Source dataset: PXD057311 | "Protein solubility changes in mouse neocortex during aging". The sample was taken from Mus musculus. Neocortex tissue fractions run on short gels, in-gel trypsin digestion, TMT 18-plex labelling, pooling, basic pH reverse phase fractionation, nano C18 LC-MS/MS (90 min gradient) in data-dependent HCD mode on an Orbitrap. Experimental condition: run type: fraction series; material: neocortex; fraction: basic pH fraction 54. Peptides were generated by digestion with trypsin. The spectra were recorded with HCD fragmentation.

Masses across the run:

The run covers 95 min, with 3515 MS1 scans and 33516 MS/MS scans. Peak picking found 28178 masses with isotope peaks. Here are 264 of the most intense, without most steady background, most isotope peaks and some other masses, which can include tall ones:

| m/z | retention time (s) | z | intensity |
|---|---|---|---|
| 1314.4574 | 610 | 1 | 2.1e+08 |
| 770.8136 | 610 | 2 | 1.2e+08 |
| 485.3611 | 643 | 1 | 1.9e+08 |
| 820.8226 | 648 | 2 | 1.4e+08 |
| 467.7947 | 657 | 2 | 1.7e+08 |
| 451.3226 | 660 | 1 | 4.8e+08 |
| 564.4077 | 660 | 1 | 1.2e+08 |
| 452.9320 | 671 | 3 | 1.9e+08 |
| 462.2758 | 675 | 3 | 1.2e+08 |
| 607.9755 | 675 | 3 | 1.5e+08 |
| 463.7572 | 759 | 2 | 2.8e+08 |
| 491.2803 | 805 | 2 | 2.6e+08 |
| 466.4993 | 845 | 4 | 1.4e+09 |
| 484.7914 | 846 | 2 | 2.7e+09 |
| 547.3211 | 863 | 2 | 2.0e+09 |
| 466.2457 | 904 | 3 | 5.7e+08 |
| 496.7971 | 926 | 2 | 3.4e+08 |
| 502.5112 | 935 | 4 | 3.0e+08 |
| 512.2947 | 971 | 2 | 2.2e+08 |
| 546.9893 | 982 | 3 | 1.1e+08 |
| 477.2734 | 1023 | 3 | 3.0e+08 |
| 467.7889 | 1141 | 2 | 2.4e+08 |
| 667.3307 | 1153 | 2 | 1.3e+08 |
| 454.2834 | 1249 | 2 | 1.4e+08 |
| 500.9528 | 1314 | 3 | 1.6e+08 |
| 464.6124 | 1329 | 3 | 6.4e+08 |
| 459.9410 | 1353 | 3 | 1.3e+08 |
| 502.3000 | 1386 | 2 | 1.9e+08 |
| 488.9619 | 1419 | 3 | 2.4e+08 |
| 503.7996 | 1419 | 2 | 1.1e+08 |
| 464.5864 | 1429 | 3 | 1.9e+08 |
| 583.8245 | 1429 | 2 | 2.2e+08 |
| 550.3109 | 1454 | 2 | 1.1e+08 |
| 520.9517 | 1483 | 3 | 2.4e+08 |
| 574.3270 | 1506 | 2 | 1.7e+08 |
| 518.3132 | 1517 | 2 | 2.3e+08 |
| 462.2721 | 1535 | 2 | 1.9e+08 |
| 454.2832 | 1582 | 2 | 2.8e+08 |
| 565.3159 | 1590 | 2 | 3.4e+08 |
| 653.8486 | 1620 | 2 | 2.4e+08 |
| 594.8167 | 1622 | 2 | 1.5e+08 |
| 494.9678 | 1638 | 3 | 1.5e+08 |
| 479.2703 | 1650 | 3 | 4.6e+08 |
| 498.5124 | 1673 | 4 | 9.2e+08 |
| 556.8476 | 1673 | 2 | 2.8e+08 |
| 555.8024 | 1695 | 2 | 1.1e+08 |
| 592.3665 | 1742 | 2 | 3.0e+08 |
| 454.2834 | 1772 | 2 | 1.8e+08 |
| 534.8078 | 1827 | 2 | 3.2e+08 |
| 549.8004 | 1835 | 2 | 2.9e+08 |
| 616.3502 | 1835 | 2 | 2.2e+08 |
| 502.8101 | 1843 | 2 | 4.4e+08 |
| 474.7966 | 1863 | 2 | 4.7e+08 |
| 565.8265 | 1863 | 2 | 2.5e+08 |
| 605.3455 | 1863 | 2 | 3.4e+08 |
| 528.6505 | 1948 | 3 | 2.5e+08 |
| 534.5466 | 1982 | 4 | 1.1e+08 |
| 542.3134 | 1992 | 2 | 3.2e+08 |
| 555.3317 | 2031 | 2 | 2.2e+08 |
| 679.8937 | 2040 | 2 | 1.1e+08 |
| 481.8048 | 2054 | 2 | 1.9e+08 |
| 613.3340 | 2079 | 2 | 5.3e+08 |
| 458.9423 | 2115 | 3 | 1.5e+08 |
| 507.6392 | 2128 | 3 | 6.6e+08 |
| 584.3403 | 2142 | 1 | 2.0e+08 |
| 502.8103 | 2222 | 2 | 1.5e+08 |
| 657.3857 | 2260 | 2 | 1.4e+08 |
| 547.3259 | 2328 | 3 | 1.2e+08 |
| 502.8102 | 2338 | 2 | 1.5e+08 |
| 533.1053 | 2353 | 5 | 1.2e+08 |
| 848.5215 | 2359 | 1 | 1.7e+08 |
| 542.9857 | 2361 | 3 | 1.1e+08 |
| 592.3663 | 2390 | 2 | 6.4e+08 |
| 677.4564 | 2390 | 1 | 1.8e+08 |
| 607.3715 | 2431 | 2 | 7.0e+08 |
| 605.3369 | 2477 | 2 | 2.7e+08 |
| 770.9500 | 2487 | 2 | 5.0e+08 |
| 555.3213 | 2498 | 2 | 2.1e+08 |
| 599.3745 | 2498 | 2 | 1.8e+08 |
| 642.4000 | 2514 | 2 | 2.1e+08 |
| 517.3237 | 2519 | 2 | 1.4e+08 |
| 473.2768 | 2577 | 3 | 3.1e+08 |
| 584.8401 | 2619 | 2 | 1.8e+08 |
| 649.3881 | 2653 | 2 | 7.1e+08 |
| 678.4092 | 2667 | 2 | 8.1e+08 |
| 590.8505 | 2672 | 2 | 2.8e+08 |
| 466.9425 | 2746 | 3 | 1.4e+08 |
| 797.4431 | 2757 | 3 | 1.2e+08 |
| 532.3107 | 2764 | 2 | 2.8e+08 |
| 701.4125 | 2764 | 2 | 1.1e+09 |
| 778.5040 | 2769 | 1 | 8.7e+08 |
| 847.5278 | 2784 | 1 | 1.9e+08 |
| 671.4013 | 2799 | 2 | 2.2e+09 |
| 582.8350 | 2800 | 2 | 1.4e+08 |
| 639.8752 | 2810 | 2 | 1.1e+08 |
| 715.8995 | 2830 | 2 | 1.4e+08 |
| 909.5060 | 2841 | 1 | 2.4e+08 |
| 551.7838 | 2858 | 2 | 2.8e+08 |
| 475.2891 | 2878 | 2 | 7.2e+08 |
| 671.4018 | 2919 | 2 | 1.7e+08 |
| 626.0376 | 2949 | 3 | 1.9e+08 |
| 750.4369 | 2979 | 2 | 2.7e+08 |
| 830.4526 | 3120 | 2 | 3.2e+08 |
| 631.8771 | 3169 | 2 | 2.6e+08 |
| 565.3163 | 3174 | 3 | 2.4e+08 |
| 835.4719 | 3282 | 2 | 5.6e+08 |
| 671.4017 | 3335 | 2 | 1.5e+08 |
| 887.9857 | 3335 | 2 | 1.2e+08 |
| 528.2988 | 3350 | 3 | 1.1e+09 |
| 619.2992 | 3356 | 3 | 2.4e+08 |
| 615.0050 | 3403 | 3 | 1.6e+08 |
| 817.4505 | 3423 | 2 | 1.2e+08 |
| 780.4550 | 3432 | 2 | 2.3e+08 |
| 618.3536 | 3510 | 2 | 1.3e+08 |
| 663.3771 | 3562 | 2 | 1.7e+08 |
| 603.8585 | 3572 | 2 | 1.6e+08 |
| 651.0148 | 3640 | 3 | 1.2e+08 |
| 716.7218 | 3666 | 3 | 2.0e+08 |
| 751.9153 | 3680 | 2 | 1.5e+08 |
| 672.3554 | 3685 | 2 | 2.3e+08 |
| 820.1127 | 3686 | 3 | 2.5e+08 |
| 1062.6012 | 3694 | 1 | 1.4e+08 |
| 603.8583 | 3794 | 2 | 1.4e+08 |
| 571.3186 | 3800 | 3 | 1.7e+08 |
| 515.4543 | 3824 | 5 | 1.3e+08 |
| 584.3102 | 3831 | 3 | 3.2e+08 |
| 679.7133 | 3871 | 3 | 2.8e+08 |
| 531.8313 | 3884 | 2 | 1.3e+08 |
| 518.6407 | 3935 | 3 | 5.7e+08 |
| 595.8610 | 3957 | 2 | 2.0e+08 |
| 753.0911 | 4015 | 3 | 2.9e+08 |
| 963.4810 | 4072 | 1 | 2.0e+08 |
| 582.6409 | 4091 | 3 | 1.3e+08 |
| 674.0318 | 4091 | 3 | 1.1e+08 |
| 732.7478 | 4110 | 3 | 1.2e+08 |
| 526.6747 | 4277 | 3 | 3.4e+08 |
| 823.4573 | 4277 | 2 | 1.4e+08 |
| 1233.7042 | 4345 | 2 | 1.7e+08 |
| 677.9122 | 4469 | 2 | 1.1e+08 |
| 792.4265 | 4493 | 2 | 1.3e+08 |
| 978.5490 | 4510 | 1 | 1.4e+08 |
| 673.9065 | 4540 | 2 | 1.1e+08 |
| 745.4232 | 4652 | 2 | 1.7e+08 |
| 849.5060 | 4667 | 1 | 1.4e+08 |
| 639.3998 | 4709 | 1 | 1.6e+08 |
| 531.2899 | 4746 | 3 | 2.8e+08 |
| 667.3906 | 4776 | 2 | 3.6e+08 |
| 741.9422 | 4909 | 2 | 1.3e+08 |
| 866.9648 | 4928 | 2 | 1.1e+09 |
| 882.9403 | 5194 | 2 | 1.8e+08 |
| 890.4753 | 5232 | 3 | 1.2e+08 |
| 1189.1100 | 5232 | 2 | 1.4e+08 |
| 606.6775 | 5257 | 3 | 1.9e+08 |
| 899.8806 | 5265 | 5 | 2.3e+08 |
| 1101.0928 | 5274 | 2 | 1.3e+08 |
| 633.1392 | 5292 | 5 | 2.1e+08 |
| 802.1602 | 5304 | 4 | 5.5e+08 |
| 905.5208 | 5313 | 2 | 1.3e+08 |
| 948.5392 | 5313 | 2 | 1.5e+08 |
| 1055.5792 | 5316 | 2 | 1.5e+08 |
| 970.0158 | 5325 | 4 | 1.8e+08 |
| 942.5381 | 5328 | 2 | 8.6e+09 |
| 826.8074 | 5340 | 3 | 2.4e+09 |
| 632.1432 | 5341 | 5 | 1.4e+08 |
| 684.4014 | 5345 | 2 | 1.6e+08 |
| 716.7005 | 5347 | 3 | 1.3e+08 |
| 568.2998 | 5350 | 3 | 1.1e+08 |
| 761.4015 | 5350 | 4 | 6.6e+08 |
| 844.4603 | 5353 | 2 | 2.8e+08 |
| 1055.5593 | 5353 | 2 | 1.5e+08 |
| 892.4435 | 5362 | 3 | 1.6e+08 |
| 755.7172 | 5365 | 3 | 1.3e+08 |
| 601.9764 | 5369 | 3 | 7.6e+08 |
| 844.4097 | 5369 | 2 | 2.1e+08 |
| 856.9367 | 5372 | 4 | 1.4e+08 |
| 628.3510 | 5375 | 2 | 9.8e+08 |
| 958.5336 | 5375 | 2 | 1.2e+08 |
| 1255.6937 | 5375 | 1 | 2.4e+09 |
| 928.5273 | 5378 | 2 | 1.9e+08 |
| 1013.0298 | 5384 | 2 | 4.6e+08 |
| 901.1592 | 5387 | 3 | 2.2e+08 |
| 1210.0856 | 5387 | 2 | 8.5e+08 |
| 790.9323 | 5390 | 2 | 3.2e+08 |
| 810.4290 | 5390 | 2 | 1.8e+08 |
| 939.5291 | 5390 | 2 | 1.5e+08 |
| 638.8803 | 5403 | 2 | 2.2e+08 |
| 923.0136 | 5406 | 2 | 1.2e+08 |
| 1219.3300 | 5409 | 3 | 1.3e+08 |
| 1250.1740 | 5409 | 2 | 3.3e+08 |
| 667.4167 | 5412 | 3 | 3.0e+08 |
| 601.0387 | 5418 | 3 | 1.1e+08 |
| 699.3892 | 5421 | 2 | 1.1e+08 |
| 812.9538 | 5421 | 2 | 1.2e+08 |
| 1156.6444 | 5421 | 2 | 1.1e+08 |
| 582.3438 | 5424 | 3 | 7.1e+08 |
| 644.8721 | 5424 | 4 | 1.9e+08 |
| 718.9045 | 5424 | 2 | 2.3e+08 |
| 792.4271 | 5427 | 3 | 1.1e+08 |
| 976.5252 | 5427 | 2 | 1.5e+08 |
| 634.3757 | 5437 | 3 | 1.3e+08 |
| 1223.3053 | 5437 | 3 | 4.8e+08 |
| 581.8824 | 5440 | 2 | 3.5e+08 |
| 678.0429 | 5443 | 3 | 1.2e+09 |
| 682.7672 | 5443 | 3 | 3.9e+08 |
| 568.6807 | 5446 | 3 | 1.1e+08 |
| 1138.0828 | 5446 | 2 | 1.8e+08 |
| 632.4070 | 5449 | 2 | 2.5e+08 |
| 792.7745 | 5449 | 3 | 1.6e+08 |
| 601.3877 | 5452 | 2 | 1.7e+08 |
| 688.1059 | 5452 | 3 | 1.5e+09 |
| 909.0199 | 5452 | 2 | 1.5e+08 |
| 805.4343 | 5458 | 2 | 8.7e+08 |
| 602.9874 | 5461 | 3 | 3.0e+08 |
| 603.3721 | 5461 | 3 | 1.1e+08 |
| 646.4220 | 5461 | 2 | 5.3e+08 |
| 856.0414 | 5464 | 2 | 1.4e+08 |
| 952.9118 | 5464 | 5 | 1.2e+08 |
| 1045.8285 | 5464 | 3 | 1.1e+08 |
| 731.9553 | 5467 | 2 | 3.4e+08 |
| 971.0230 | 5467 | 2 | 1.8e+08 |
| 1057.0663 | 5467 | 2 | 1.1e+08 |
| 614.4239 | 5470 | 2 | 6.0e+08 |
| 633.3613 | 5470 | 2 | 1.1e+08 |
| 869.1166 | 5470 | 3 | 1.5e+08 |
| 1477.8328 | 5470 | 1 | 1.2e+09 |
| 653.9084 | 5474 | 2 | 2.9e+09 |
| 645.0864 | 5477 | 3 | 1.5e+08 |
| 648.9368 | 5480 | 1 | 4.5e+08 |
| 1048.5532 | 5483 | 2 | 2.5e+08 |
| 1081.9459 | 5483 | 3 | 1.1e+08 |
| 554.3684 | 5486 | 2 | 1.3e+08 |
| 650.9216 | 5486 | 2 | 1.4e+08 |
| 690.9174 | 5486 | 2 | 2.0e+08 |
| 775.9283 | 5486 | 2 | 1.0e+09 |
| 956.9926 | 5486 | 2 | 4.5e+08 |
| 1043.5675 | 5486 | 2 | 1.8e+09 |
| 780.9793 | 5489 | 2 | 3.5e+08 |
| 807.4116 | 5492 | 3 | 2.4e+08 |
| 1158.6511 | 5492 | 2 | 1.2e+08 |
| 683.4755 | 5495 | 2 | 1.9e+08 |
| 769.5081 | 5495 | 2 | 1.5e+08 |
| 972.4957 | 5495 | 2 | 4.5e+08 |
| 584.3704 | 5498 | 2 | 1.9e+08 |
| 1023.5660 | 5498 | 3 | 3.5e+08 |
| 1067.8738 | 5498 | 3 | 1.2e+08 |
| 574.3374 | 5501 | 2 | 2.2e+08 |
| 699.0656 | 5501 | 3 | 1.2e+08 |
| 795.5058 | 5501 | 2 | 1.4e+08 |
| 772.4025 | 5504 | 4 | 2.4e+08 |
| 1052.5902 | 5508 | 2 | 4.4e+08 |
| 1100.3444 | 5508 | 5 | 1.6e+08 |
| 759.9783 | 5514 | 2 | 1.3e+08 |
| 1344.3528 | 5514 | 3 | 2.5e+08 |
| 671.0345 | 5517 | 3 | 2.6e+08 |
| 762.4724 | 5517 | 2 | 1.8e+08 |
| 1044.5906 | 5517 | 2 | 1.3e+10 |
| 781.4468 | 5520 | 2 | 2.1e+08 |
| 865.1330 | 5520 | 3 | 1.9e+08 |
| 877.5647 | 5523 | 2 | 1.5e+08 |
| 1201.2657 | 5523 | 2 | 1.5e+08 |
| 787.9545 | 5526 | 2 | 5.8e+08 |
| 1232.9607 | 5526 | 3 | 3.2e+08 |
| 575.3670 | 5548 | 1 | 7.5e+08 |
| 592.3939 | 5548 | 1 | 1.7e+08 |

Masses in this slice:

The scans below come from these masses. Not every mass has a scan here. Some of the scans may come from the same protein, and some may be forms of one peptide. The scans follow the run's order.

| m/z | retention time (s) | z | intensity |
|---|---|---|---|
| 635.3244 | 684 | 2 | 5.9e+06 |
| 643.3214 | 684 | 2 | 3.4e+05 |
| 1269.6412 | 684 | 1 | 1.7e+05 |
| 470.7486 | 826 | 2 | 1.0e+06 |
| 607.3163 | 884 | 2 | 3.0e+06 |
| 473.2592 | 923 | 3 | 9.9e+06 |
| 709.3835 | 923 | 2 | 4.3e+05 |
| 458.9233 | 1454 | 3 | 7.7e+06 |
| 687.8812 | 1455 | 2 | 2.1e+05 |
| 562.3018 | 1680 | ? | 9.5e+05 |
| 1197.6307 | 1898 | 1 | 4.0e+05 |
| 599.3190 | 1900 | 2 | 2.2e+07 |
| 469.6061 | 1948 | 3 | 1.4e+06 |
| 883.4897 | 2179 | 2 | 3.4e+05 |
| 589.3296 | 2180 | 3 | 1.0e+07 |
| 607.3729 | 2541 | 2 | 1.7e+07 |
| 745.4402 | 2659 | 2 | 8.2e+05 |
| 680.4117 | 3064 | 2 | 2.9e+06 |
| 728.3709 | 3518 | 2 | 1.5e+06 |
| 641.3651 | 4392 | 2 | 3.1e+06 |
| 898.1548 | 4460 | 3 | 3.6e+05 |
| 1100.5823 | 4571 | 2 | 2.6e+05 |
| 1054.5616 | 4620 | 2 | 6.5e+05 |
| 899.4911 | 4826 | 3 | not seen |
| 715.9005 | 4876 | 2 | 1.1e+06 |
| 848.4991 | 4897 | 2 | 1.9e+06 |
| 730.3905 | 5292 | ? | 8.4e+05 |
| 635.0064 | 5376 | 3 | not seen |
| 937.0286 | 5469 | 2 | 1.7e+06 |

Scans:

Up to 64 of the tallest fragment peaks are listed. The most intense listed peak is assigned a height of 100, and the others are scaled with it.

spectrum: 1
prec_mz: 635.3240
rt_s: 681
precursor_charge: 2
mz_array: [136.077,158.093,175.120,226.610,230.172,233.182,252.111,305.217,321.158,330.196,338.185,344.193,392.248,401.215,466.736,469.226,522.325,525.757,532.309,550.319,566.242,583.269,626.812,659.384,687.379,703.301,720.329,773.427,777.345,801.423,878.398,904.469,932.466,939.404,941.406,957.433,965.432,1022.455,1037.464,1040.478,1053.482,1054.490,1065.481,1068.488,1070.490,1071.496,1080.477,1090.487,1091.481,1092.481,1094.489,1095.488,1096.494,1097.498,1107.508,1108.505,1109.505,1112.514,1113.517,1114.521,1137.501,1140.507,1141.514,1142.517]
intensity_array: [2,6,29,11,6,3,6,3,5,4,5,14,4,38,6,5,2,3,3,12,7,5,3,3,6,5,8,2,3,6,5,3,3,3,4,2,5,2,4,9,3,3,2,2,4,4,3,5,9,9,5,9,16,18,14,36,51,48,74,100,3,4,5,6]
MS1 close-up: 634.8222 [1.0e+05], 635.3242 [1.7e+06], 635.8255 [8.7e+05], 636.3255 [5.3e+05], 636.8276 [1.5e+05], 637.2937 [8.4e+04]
Best candidate: [TMTpro]-SGTHNMYR (confidence 0.99)
Protein: Large ribosomal subunit protein eL20 (Rpl18a, P62717)
Marked peaks:
175.120 → y1
338.185 → y2
469.226 → y3
583.269 → y4
720.329 → y5
878.398 → y7
392.248 → b1
550.319 → b3
687.379 → b4
344.193 → b4^2
801.423 → b5
401.215 → b5^2
932.466 → b6
466.736 → b6^2
158.093 → y1-NH3
321.158 → y2-NH3
566.242 → y4-NH3
703.301 → y5-NH3
532.309 → b3-H2O
522.325 → a3
659.384 → a4
773.427 → a5
904.469 → a6
626.812 → parent-NH3^2
136.077 → Imm-Y
305.217 → cleaved tag

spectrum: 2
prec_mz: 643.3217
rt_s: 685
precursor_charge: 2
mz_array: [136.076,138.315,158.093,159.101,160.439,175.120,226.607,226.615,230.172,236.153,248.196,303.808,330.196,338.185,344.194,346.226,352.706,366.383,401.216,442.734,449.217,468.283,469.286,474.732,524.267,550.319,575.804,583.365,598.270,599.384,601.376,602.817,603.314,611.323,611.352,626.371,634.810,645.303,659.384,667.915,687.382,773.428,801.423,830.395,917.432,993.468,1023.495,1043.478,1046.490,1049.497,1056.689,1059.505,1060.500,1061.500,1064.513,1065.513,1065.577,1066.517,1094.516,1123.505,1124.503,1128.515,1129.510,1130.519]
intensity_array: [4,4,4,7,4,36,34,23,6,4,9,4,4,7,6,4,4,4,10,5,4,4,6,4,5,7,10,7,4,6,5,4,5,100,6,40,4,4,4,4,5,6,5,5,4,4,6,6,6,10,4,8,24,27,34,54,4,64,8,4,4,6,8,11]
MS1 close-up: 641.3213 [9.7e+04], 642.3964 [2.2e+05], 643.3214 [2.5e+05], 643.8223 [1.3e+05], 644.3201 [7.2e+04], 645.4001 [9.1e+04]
Relative to scan 1, this peptide measures about 16.00 Da heavier. Shared peaks include that scan's b3, b4, b4^2, b5, b5^2, y1 and y2. Shifted by that mass, divided by the ion's charge: that scan's b6^2 to 474.732.
Best candidate: [TMTpro]-SGTHNM[Oxidation]YR (confidence 0.90)
Protein: Large ribosomal subunit protein eL20 (Rpl18a, P62717)
Marked peaks:
175.120 → y1
338.185 → y2
550.319 → b3
687.382 → b4
344.194 → b4^2
801.423 → b5
401.216 → b5^2
474.732 → b6^2
158.093 → y1-NH3
830.395 → y7-CH4SO
659.384 → a4
773.428 → a5
611.323 → parent-CH4SO^2
634.810 → parent-NH3^2
136.076 → Imm-Y

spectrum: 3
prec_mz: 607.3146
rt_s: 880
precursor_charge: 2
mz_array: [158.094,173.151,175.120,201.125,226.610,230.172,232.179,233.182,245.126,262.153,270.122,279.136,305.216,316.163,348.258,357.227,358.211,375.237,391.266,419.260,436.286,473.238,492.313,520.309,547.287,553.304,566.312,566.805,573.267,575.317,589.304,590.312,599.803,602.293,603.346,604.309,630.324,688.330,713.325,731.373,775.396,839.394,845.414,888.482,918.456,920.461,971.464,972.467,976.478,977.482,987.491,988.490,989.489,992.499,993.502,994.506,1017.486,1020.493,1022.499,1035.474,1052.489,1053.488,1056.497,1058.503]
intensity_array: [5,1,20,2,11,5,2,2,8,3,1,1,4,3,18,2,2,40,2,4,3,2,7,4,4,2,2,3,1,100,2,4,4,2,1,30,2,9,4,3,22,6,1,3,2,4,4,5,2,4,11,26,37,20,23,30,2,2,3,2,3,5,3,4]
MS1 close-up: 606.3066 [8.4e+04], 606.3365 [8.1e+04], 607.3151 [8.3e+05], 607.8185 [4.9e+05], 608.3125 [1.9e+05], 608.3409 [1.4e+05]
Best candidate: [TMTpro]-NTM[Oxidation]GDLSR (confidence 0.99)
Protein: Neuronal pentraxin-1 (Nptx1, Q62443)
Marked peaks:
175.120 → y1
262.153 → y2
375.237 → y3
547.287 → y5
419.260 → b1
520.309 → b2
839.394 → b5
158.094 → y1-NH3
245.126 → y2-NH3
357.227 → y3-H2O
358.211 → y3-NH3
473.238 → y4-NH3
630.324 → y6-CH4SO
731.373 → y7-CH4SO
603.346 → b3-CH4SO
775.396 → b5-CH4SO
888.482 → b6-CH4SO
391.266 → a1
492.313 → a2
575.317 → parent-CH4SO^2
305.216 → cleaved tag

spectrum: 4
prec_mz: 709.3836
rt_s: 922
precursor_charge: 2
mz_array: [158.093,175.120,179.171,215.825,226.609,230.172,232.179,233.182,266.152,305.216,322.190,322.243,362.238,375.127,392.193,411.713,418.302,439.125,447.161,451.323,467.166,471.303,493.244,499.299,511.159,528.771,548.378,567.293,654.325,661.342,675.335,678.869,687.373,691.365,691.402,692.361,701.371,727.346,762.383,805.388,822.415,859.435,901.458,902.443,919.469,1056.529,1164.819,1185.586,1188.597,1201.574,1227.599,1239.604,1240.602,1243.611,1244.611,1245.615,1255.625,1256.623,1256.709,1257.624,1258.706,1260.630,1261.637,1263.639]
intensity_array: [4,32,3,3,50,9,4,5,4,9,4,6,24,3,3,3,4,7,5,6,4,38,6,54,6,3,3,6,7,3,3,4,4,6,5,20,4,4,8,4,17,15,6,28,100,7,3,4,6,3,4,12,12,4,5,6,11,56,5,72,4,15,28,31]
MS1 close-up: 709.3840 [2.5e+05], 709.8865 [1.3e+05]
Best candidate: [TMTpro]-GHPPASGTSFR (confidence 0.99)
Protein: Isoform A of Huntingtin-associated protein 1 (Hap1, O35668-2)
Marked peaks:
175.120 → y1
322.190 → y2
567.293 → y5
654.325 → y6
822.415 → y8
411.713 → y8^2
919.469 → y9
1056.529 → y10
528.771 → y10^2
362.238 → b1
499.299 → b2
158.093 → y1-NH3
392.193 → y3-NH3
493.244 → y4-NH3
805.388 → y8-NH3
901.458 → y9-H2O
902.443 → y9-NH3
471.303 → a2
266.152 → int. PPA
305.216 → cleaved tag

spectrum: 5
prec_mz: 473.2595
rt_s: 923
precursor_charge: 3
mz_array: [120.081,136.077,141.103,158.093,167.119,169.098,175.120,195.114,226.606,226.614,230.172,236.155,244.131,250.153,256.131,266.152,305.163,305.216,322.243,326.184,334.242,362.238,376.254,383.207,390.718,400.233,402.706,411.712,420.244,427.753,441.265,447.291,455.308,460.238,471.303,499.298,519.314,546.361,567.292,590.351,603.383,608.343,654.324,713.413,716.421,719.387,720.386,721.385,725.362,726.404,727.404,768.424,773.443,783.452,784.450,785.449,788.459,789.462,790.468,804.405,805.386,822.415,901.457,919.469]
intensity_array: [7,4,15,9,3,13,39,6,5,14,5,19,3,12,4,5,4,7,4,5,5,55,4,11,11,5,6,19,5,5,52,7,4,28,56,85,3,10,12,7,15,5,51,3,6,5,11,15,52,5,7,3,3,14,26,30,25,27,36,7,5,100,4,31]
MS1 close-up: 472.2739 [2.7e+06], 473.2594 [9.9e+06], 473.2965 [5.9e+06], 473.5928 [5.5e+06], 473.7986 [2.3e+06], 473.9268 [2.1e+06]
Same neutral mass as scan 4, at another charge and at about the same time. Shared peaks include that scan's b1, b2, y1, y5, y6, y8, y8^2 and y9.
Best candidate: [TMTpro]-GHPPASGTSFR (confidence 0.99)
Protein: Isoform A of Huntingtin-associated protein 1 (Hap1, O35668-2)
Marked peaks:
175.120 → y1
567.292 → y5
654.324 → y6
725.362 → y7
822.415 → y8
411.712 → y8^2
919.469 → y9
460.238 → y9^2
362.238 → b1
499.298 → b2
250.153 → b2^2
158.093 → y1-NH3
305.163 → y2-NH3
804.405 → y8-H2O
805.386 → y8-NH3
402.706 → y8-H2O^2
901.457 → y9-H2O
334.242 → a1
471.303 → a2
141.103 → int. PA-CO
167.119 → int. PP-CO
169.098 → int. PA
195.114 → int. PP
256.131 → int. PAS
266.152 → int. PPA
120.081 → Imm-F
305.216 → cleaved tag

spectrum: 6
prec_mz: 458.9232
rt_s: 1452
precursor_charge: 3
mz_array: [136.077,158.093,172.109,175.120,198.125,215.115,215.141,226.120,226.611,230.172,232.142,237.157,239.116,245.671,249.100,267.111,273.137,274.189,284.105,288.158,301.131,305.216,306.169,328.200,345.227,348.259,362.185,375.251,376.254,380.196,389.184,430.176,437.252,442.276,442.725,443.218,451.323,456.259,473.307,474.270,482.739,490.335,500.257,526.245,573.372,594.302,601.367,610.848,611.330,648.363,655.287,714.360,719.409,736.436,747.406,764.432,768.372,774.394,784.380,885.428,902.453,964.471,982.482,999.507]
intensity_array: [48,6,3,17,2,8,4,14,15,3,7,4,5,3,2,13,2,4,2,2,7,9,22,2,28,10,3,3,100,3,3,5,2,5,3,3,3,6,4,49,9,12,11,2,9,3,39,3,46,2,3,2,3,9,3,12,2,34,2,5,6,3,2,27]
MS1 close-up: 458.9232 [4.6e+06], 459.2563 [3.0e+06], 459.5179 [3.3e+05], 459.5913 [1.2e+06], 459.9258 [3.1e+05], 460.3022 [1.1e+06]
Best candidate: [TMTpro]-APQYHEIGR (confidence 0.99)
Protein: Sodium bicarbonate cotransporter 3 (Slc4a7, Q8BTY2)
Marked peaks:
175.120 → y1
232.142 → y2
345.227 → y3
474.270 → y4
611.330 → y5
306.169 → y5^2
774.394 → y6
902.453 → y7
999.507 → y8
500.257 → y8^2
376.254 → b1
473.307 → b2
601.367 → b3
764.432 → b4
158.093 → y1-NH3
215.115 → y2-NH3
328.200 → y3-NH3
456.259 → y4-H2O
594.302 → y5-NH3
885.428 → y7-NH3
442.725 → y7-H2O^2
443.218 → y7-NH3^2
982.482 → y8-NH3
747.406 → b4-NH3
348.259 → a1
573.372 → a3
736.436 → a4
198.125 → int. PQ-CO
226.120 → int. PQ
239.116 → int. HE-CO
249.100 → int. HE-H2O
267.111 → int. HE
273.137 → int. YH-CO
301.131 → int. YH
362.185 → int. HEI-H2O
380.196 → int. HEI
389.184 → int. PQY
430.176 → int. YHE
526.245 → int. PQYH
655.287 → int. PQYHE
768.372 → int. PQYHEI
136.077 → Imm-Y
305.216 → cleaved tag

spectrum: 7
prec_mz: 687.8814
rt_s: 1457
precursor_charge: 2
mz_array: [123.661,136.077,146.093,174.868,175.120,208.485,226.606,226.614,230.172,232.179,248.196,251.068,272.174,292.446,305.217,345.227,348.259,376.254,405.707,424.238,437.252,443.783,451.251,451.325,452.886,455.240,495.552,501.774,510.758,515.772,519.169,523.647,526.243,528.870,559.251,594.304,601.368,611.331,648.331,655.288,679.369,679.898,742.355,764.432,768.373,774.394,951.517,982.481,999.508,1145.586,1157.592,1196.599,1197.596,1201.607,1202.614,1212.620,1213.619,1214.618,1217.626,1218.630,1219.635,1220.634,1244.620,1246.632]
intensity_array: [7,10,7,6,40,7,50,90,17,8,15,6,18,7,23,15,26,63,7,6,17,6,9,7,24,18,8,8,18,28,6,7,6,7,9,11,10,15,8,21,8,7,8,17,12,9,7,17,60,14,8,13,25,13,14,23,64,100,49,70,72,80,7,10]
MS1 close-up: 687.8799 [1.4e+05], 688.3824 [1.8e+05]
The same neutral mass as scan 6, in a different charge state and at about the same time. Shared peaks include that scan's b1, b3, b4, y1, y3, y5, y6 and y8.
Best candidate: [TMTpro]-APQYHEIGR (confidence 0.99)
Protein: Sodium bicarbonate cotransporter 3 (Slc4a7, Q8BTY2)
Marked peaks:
175.120 → y1
345.227 → y3
611.331 → y5
774.394 → y6
999.508 → y8
376.254 → b1
601.368 → b3
764.432 → b4
451.251 → b5^2
515.772 → b6^2
594.304 → y5-NH3
982.481 → y8-NH3
348.259 → a1
679.369 → parent-NH3^2
526.243 → int. PQYH
655.288 → int. PQYHE
768.373 → int. PQYHEI
136.077 → Imm-Y
305.217 → cleaved tag

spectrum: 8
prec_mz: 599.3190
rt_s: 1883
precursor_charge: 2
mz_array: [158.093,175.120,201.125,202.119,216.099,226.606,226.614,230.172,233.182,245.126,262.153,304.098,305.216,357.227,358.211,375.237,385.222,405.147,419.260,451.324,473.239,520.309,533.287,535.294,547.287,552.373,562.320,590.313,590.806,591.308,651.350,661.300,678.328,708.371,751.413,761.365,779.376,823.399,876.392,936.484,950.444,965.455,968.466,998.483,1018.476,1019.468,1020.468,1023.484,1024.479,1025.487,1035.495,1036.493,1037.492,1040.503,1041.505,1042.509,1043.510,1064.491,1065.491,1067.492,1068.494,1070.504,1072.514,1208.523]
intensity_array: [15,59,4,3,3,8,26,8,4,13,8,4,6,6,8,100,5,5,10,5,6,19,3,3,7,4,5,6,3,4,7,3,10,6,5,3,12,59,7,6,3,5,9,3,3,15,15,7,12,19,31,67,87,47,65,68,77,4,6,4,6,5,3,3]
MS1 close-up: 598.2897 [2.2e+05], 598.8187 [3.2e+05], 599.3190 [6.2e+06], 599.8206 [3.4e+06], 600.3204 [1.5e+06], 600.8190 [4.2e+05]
Against scan 3, the neutral mass is about 15.99 Da lighter. Recurring here: that scan's b1, b2, y1, y2, y3 and y5. Shifted by that mass: scan 3's b5 to 823.399.
Best candidate: [TMTpro]-NTMGDLSR (confidence 0.99)
Protein: Neuronal pentraxin-1 (Nptx1, Q62443)
Marked peaks:
175.120 → y1
262.153 → y2
375.237 → y3
547.287 → y5
678.328 → y6
779.376 → y7
419.260 → b1
520.309 → b2
651.350 → b3
708.371 → b4
823.399 → b5
936.484 → b6
158.093 → y1-NH3
245.126 → y2-NH3
357.227 → y3-H2O
358.211 → y3-NH3
473.239 → y4-NH3
661.300 → y6-NH3
761.365 → y7-H2O
590.313 → parent-H2O^2
590.806 → parent-NH3^2
304.098 → int. MGD
405.147 → int. TMGD
305.216 → cleaved tag
591.308 → parent-NH3^2 isotope

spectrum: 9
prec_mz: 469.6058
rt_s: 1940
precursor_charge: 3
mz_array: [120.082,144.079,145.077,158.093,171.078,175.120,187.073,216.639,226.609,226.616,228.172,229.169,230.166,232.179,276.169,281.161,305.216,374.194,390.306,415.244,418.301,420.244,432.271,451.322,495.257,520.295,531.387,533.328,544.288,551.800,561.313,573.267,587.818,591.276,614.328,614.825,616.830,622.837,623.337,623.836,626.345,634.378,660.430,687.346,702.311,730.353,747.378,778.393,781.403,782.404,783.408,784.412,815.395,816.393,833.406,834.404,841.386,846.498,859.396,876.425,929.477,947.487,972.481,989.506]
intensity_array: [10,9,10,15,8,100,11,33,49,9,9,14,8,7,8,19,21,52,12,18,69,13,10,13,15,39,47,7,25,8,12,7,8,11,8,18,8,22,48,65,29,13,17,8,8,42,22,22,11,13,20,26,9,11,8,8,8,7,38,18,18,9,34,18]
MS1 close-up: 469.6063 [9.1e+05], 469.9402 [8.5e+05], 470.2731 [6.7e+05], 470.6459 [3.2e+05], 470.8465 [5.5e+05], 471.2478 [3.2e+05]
Best candidate: [TMTpro]-LLEDAERTR (confidence 0.45) / [TMTpro]-LELDAERTR (confidence 0.30)
The peaks leave doubt about the order of one residue pair.
Marked peaks, assuming the first:
175.120 → y1
276.169 → y2
432.271 → y3
216.639 → y3^2
561.313 → y4
281.161 → y4^2
747.378 → y6
374.194 → y6^2
876.425 → y7
989.506 → y8
495.257 → y8^2
418.301 → b1
531.387 → b2
660.430 → b3
846.498 → b5
158.093 → y1-NH3
415.244 → y3-NH3
544.288 → y4-NH3
730.353 → y6-NH3
859.396 → y7-NH3
972.481 → y8-NH3
390.306 → a1
187.073 → int. DA
305.216 → cleaved tag

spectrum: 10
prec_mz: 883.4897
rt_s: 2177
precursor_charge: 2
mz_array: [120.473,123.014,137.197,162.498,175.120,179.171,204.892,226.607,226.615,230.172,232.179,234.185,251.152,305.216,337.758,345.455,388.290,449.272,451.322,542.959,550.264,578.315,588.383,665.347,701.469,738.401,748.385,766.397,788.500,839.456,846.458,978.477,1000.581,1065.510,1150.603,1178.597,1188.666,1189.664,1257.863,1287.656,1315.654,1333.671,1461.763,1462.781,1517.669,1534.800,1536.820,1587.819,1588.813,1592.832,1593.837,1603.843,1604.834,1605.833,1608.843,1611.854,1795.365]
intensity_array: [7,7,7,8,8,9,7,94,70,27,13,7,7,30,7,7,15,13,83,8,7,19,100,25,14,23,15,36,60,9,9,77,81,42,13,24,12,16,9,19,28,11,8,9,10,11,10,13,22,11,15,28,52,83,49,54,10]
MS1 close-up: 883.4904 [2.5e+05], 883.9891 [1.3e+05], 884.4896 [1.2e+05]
Best candidate: [TMTpro]-GSESTPDSLHK[TMTpro] (confidence 0.99)
Protein: Liprin-alpha-3 (Ppfia3, P60469)
Marked peaks:
451.322 → y1
588.383 → y2
701.469 → y3
788.500 → y4
1000.581 → y6
1188.666 → y8
449.272 → b2
578.315 → b3
665.347 → b4
766.397 → b5
978.477 → b7
1065.510 → b8
1178.597 → b9
1315.654 → b10
748.385 → b5-H2O
738.401 → a5
1150.603 → a9
1287.656 → a10
251.152 → int. LH
550.264 → int. PDSLH
305.216 → cleaved tag
1189.664 → y8 isotope

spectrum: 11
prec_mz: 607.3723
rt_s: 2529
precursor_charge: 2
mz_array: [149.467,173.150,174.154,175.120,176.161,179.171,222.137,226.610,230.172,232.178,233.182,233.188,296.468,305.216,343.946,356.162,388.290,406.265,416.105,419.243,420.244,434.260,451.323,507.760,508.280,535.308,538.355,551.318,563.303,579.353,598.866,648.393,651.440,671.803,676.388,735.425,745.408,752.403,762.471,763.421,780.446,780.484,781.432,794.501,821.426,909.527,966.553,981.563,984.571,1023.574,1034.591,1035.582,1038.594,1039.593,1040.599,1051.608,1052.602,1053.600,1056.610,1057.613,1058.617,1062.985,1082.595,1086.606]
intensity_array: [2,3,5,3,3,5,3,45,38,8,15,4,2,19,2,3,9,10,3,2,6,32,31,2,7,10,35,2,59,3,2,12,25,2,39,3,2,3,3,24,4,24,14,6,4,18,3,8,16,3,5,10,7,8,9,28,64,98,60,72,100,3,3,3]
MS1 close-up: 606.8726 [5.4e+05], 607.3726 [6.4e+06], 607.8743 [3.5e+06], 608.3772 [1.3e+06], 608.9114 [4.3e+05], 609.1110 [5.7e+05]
Best candidate: [TMTpro]-EEILHLR (confidence 0.85)
Protein: Isoform A of Huntingtin-associated protein 1 (Hap1, O35668-2) (or a close relative)
Marked peaks:
175.120 → y1
538.355 → y4
651.440 → y5
780.484 → y6
434.260 → b1
563.303 → b2
676.388 → b3
1039.593 → b6
762.471 → y6-H2O
406.265 → a1
535.308 → a2
648.393 → a3
598.866 → parent-NH3^2
305.216 → cleaved tag
1040.599 → b6 isotope

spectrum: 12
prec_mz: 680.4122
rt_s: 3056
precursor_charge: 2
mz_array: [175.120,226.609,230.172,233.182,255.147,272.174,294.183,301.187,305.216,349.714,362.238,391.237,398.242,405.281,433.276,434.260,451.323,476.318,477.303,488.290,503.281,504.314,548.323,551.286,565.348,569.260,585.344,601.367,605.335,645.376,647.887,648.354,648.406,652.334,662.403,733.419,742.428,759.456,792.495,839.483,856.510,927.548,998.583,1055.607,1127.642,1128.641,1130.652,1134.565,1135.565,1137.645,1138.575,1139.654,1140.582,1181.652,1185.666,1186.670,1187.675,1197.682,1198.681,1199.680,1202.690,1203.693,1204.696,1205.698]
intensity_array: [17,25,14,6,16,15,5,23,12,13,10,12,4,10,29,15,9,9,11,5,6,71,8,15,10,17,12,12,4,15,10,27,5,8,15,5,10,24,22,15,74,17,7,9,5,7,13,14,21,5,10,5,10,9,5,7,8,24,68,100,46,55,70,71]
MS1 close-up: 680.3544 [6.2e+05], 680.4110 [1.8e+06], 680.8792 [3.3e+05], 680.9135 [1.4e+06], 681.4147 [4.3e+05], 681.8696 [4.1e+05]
Best candidate: [TMTpro]-GAAPPPPPVPR (confidence 0.99)
Protein: KH domain-containing, RNA-binding, signal transduction-associated protein 1 (Khdrbs1, Q60749)
Marked peaks:
175.120 → y1
272.174 → y2
565.348 → y5
662.403 → y6
759.456 → y7
856.510 → y8
927.548 → y9
998.583 → y10
362.238 → b1
433.276 → b2
504.314 → b3
601.367 → b4
255.147 → y2-NH3
548.323 → y5-NH3
645.376 → y6-NH3
742.428 → y7-NH3
839.483 → y8-NH3
405.281 → a2
476.318 → a3
294.183 → int. PPV
391.237 → int. PPPV
488.290 → int. PPPPV
585.344 → int. PPPPPV
305.216 → cleaved tag

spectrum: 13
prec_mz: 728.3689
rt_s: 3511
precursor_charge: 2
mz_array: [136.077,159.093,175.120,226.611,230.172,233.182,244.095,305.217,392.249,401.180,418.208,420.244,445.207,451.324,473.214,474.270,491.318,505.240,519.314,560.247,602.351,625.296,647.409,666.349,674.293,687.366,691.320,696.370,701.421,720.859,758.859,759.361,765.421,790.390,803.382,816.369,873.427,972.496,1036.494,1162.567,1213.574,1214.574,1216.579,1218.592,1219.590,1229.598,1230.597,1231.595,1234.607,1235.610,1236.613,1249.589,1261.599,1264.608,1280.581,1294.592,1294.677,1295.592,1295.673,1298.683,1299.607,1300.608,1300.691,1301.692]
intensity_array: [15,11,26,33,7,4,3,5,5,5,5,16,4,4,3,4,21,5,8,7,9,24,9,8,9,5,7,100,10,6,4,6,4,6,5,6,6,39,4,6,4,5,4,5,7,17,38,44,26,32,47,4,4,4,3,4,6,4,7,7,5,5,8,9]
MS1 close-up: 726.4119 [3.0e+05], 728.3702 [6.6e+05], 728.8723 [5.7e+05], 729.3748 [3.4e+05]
Best candidate: [TMTpro]-DVM[Oxidation]VWSNER (confidence 0.99)
Protein: Liprin-alpha-3 (Ppfia3, P60469)
Marked peaks:
175.120 → y1
418.208 → y3
505.240 → y4
691.320 → y5
790.390 → y6
1036.494 → y8
420.244 → b1
519.314 → b2
666.349 → b3
765.421 → b4
401.180 → y3-NH3
674.293 → y5-NH3
873.427 → y7-CH4SO
972.496 → y8-CH4SO
602.351 → b3-CH4SO
701.421 → b4-CH4SO
392.249 → a1
491.318 → a2
696.370 → parent-CH4SO^2
159.093 → Imm-W
305.217 → cleaved tag

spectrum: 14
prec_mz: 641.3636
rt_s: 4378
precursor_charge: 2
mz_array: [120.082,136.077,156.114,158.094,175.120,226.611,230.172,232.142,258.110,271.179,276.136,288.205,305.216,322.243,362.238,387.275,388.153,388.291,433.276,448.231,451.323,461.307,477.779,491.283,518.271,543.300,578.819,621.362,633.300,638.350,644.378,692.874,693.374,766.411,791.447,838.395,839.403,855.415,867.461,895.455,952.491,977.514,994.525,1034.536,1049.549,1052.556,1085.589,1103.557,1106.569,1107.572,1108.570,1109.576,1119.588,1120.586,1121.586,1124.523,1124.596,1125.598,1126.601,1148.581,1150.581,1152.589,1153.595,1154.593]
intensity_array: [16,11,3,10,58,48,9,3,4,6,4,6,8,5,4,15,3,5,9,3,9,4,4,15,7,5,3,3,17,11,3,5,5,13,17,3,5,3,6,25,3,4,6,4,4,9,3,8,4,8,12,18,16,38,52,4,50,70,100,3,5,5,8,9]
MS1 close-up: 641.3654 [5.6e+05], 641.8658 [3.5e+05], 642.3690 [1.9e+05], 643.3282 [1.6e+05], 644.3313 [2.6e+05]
Best candidate: [TMTpro]-GEFQEVLR (confidence 0.99)
Protein: Transducin beta-like protein 2 (Tbl2, Q9R099)
Marked peaks:
175.120 → y1
288.205 → y2
387.275 → y3
644.378 → y5
791.447 → y6
362.238 → b1
491.283 → b2
638.350 → b3
766.411 → b4
895.455 → b5
994.525 → b6
158.094 → y1-NH3
271.179 → y2-NH3
867.461 → a5
120.082 → Imm-F
305.216 → cleaved tag

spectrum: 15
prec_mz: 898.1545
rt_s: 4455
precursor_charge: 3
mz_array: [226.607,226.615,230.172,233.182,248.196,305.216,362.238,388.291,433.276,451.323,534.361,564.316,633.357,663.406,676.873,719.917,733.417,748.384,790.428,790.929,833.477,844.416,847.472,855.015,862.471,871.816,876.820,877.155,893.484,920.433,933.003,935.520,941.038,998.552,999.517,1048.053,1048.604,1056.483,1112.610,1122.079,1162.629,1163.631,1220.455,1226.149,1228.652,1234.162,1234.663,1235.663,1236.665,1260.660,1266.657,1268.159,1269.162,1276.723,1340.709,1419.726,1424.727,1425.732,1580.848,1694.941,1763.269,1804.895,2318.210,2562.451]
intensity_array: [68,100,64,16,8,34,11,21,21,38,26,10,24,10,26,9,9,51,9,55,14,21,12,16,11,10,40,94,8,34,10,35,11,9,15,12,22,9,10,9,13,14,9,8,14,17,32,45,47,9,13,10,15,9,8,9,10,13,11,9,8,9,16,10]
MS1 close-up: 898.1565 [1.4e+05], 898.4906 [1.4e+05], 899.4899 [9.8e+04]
Best candidate: [TMTpro]-GAAEDGDK[TMTpro]LDIGNTEM[Oxidation]K[TMTpro] (confidence 0.99)
Protein: B-cell receptor-associated protein 31 (Bcap31, Q61335)
Marked peaks:
451.323 → y1
999.517 → y6
1112.610 → y7
1340.709 → y9
362.238 → b1
433.276 → b2
633.357 → b4
748.384 → b5
920.433 → b7
676.873 → b8^2
733.417 → b9^2
1580.848 → b10
790.929 → b10^2
847.472 → b11^2
933.003 → b13^2
1048.053 → b15^2
534.361 → y2-CH4SO
663.406 → y3-CH4SO
1048.604 → y7-CH4SO
1163.631 → y8-CH4SO
1276.723 → y9-CH4SO
935.520 → y11-H2O^2
1122.079 → y15-NH3^2
876.820 → parent-CH4SO^3
305.216 → cleaved tag
877.155 → parent-CH4SO^3 isotope

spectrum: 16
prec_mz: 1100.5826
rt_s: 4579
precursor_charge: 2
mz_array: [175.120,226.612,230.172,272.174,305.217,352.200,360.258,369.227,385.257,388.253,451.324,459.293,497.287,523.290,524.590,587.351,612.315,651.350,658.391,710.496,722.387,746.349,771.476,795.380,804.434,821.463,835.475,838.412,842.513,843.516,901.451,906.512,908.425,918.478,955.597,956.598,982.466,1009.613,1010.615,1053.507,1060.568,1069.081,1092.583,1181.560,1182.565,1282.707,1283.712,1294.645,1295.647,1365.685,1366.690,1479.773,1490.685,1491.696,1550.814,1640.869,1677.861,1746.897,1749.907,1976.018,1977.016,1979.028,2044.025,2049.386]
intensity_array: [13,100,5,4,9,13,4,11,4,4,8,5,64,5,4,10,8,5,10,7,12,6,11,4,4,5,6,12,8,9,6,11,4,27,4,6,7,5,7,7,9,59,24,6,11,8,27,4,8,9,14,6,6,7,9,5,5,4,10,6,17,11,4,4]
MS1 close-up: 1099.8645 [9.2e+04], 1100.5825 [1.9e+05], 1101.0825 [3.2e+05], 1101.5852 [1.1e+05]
Best candidate: [TMTpro]-M[Oxidation]AQALALQAGSPEDGAPPR (confidence 0.99)
Protein: Liprin-alpha-3 (Ppfia3, P60469)
Marked peaks:
175.120 → y1
272.174 → y2
369.227 → y3
497.287 → y5
612.315 → y6
838.412 → y8
982.466 → y10
1053.507 → y11
1181.560 → y12
1294.645 → y13
1365.685 → y14
1677.861 → y17
523.290 → b2
651.350 → b3
722.387 → b4
835.475 → b5
906.512 → b6
352.200 → y3-NH3
908.425 → y9-NH3
459.293 → b2-CH4SO
587.351 → b3-CH4SO
658.391 → b4-CH4SO
771.476 → b5-CH4SO
842.513 → b6-CH4SO
955.597 → b7-CH4SO
305.217 → cleaved tag
1366.690 → y14 isotope

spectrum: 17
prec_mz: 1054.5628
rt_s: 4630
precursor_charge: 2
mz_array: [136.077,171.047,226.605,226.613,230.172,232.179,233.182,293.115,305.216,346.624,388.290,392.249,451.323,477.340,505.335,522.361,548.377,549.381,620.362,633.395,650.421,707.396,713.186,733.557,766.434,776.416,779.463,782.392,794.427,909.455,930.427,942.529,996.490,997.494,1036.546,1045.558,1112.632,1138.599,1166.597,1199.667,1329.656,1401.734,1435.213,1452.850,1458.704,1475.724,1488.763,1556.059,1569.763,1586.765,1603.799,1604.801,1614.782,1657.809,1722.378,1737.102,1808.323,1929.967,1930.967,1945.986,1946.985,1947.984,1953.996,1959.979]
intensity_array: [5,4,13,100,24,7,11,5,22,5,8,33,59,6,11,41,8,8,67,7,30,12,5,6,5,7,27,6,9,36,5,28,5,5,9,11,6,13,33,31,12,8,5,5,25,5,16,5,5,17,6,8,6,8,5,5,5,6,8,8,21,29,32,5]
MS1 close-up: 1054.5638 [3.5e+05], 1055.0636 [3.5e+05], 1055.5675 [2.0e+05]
Best candidate: [TMTpro]-SIDSSDSGIYEQAK[TMTpro] (confidence 0.99)
Protein: T-box brain protein 1 (Tbr1, Q64336)
Marked peaks:
451.323 → y1
522.361 → y2
650.421 → y3
779.463 → y4
942.529 → y5
1112.632 → y7
1199.667 → y8
1401.734 → y10
1488.763 → y11
1603.799 → y12
392.249 → b1
505.335 → b2
620.362 → b3
707.396 → b4
794.427 → b5
909.455 → b6
996.490 → b7
1166.597 → b9
1329.656 → b10
1458.704 → b11
1586.765 → b12
1657.809 → b13
633.395 → y3-NH3
776.416 → b5-H2O
477.340 → a2
766.434 → a5
1138.599 → a9
1045.558 → parent-H2O^2
293.115 → int. YE
136.077 → Imm-Y
305.216 → cleaved tag
997.494 → b7 isotope
1604.801 → y12 isotope

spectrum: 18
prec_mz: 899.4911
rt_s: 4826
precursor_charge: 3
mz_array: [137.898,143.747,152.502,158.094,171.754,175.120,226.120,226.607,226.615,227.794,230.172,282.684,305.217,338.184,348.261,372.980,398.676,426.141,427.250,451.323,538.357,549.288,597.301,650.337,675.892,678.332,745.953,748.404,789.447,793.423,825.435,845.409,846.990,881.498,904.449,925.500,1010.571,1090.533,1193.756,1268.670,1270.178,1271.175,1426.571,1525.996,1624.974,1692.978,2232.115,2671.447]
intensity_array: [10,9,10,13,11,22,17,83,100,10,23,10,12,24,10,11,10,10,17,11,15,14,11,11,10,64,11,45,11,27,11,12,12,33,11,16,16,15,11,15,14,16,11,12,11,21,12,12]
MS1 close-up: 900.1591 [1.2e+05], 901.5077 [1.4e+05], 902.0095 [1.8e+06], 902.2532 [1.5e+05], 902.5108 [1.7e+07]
Best candidate: [TMTpro]-DEEPQTPGSATK[TMTpro]VPLAEYR (confidence 0.90)
Protein: Oxysterol-binding protein-related protein 5 (Osbpl5, Q9ER64)
Marked peaks:
175.120 → y1
338.184 → y2
748.404 → y6
1692.978 → y13
846.990 → y13^2
549.288 → b2
678.332 → b3
925.500 → b12^2
158.094 → y1-NH3
650.337 → a3
305.217 → cleaved tag

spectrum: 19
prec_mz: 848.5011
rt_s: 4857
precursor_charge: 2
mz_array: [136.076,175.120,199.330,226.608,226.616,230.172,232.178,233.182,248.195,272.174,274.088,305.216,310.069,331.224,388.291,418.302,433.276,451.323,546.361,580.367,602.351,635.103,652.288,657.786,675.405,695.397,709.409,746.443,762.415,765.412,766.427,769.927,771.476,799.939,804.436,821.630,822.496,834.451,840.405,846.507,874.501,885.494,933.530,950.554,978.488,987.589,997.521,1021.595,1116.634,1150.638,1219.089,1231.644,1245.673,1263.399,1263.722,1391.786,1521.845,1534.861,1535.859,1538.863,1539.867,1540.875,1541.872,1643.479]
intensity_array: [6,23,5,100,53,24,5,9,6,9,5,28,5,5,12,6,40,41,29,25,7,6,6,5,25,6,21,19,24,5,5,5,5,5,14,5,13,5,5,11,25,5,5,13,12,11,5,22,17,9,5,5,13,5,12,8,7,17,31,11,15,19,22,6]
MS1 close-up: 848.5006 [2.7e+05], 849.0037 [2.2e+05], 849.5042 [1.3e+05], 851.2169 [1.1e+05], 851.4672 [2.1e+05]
Best candidate: [TMTpro]-QLEAQLEEK[TMTpro] (confidence 0.99)
Protein: Liprin-alpha-3 (Ppfia3, P60469)
Marked peaks:
451.323 → y1
580.367 → y2
709.409 → y3
822.496 → y4
950.554 → y5
1021.595 → y6
1150.638 → y7
1263.722 → y8
433.276 → b1
546.361 → b2
675.405 → b3
746.443 → b4
874.501 → b5
987.589 → b6
1116.634 → b7
1245.673 → b8
933.530 → y5-NH3
846.507 → a5
305.216 → cleaved tag

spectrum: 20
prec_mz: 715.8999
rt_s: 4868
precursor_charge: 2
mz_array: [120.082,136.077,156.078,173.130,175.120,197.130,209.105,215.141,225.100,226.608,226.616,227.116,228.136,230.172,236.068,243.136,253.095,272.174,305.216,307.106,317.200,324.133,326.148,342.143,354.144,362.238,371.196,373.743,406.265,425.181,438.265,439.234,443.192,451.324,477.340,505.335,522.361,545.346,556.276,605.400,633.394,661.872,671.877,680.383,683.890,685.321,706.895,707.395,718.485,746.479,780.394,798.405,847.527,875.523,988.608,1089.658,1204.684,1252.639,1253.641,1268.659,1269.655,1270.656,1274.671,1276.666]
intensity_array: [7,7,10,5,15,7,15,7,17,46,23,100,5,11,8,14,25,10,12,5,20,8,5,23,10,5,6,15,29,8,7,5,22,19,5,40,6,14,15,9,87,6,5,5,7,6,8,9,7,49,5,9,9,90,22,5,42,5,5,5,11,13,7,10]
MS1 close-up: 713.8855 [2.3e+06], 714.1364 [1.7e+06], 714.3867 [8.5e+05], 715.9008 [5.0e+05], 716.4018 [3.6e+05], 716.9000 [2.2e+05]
Best candidate: [TMTpro]-TVQLELTDHA (confidence 0.99)
Protein: ICOS ligand (Icoslg, Q9JHJ8)
Marked peaks:
227.116 → y2
342.143 → y3
443.192 → y4
556.276 → y5
685.321 → y6
798.405 → y7
406.265 → b1
505.335 → b2
633.394 → b3
746.479 → b4
875.523 → b5
988.608 → b6
1089.658 → b7
1204.684 → b8
209.105 → y2-H2O
324.133 → y3-H2O
425.181 → y4-H2O
780.394 → y7-H2O
477.340 → a2
605.400 → a3
718.485 → a4
847.527 → a5
706.895 → parent-H2O^2
197.130 → int. LT-H2O
215.141 → int. LT
225.100 → int. DH-CO
228.136 → int. VQ
243.136 → int. LE
253.095 → int. DH
354.144 → int. TDH
371.196 → int. QLE
305.216 → cleaved tag
707.395 → parent-H2O^2 isotope

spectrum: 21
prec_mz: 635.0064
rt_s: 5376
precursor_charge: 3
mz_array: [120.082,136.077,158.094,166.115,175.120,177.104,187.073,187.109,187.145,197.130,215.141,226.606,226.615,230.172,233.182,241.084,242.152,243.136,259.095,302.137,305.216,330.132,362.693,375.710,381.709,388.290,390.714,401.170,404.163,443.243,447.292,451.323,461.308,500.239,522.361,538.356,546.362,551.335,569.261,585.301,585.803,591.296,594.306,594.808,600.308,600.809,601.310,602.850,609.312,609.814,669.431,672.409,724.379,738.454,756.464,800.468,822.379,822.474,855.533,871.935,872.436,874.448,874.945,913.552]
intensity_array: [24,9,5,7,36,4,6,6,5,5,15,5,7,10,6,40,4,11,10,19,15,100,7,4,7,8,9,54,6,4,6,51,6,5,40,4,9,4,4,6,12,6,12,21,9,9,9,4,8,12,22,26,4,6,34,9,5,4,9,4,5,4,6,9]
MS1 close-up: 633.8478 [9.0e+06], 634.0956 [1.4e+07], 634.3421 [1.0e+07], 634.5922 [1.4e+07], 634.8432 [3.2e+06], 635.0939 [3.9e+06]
Best candidate: [TMTpro]-AAVFEEIDTYERR (confidence 0.90)
Protein: Enhancer of mRNA-decapping protein 3 (Edc3, Q8K2D3)
Marked peaks:
175.120 → y1
166.115 → y2^2
724.379 → y5
362.693 → y5^2
447.292 → b2
546.362 → b3
822.474 → b5
158.094 → y1-NH3
443.243 → y3-NH3
822.379 → y6-NH3
120.082 → Imm-F
136.077 → Imm-Y
305.216 → cleaved tag

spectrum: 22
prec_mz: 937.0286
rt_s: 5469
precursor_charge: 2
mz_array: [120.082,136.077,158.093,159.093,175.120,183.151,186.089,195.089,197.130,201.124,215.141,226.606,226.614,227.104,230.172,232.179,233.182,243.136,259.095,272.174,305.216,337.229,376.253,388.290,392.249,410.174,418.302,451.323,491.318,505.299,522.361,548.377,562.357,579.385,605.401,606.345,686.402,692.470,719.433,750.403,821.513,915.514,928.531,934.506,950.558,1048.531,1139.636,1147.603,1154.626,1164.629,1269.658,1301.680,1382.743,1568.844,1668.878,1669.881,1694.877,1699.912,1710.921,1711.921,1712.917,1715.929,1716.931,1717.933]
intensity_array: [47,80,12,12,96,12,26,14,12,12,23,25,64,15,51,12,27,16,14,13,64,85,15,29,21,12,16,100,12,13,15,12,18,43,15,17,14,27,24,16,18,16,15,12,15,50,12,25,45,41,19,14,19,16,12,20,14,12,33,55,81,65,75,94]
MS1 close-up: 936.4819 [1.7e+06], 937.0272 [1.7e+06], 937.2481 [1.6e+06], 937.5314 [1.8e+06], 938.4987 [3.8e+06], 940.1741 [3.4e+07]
Best candidate: [TMTpro]-AETLPEIEAQLAQR (confidence 0.90)
Protein: Liprin-alpha-3 (Ppfia3, P60469)
Marked peaks:
175.120 → y1
686.402 → y6
928.531 → y8
1154.626 → y10
376.253 → b1
505.299 → b2
606.345 → b3
719.433 → b4
158.093 → y1-NH3
305.216 → cleaved tag

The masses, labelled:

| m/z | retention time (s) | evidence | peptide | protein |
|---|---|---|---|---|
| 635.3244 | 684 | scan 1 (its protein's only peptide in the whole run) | [TMTpro]-SGTHNMYR | Rpl18a (rests on one peptide) |
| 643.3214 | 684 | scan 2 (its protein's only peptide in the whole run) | [TMTpro]-SGTHNM[Oxidation]YR | Rpl18a (rests on one peptide) |
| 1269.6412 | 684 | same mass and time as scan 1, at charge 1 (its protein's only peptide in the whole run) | [TMTpro]-SGTHNMYR | Rpl18a (rests on one peptide) |
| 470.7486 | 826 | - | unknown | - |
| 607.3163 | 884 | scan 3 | [TMTpro]-NTM[Oxidation]GDLSR | Nptx1 |
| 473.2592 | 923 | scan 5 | [TMTpro]-GHPPASGTSFR | Hap1 |
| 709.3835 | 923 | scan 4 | [TMTpro]-GHPPASGTSFR | Hap1 |
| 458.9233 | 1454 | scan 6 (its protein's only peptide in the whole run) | [TMTpro]-APQYHEIGR | Slc4a7 (rests on one peptide) |
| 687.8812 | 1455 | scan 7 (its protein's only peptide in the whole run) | [TMTpro]-APQYHEIGR | Slc4a7 (rests on one peptide) |
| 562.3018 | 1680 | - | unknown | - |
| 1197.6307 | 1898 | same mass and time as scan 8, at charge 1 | [TMTpro]-NTMGDLSR | Nptx1 |
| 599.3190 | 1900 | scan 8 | [TMTpro]-NTMGDLSR | Nptx1 |
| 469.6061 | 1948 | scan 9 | [TMTpro]-LLEDAERTR (only a guess) | - |
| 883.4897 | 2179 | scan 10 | [TMTpro]-GSESTPDSLHK[TMTpro] | Ppfia3 |
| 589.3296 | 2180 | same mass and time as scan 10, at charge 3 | [TMTpro]-GSESTPDSLHK[TMTpro] | Ppfia3 |
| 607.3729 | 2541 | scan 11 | [TMTpro]-EEILHLR | Hap1 (or a close relative) |
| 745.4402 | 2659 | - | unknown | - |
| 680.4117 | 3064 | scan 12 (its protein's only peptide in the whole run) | [TMTpro]-GAAPPPPPVPR | Khdrbs1 (rests on one peptide) |
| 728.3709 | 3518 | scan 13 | [TMTpro]-DVM[Oxidation]VWSNER | Ppfia3 |
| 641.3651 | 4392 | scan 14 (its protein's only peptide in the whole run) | [TMTpro]-GEFQEVLR | Tbl2 (rests on one peptide) |
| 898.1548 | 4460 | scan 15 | [TMTpro]-GAAEDGDK[TMTpro]LDIGNTEM[Oxidation]K[TMTpro] | Bcap31 |
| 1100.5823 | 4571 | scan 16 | [TMTpro]-M[Oxidation]AQALALQAGSPEDGAPPR | Ppfia3 |
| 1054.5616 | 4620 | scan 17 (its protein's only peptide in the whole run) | [TMTpro]-SIDSSDSGIYEQAK[TMTpro] | Tbr1 (rests on one peptide) |
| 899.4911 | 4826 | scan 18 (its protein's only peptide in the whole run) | [TMTpro]-DEEPQTPGSATK[TMTpro]VPLAEYR | Osbpl5 (rests on one peptide) |
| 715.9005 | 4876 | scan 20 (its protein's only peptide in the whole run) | [TMTpro]-TVQLELTDHA | Icoslg (rests on one peptide) |
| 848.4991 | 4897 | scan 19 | [TMTpro]-QLEAQLEEK[TMTpro] | Ppfia3 |
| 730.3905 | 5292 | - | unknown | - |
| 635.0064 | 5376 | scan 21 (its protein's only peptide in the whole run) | [TMTpro]-AAVFEEIDTYERR | Edc3 (rests on one peptide) |
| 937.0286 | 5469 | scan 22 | [TMTpro]-AETLPEIEAQLAQR | Ppfia3 |

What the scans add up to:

- Scans 4, 5 and 11: 2 peptides of Isoform A of Huntingtin-associated protein 1 (Hap1, O35668-2). These scans cover residues 193-199 and 584-594 of its 598 residues. 1 of the peptides could also come from a close relative.
- Scans 10, 13, 16, 19 and 22: 5 peptides of Liprin-alpha-3 (Ppfia3, P60469). These scans cover residues 368-381, 401-409, 727-756 and 1037-1045 of its 1194 residues.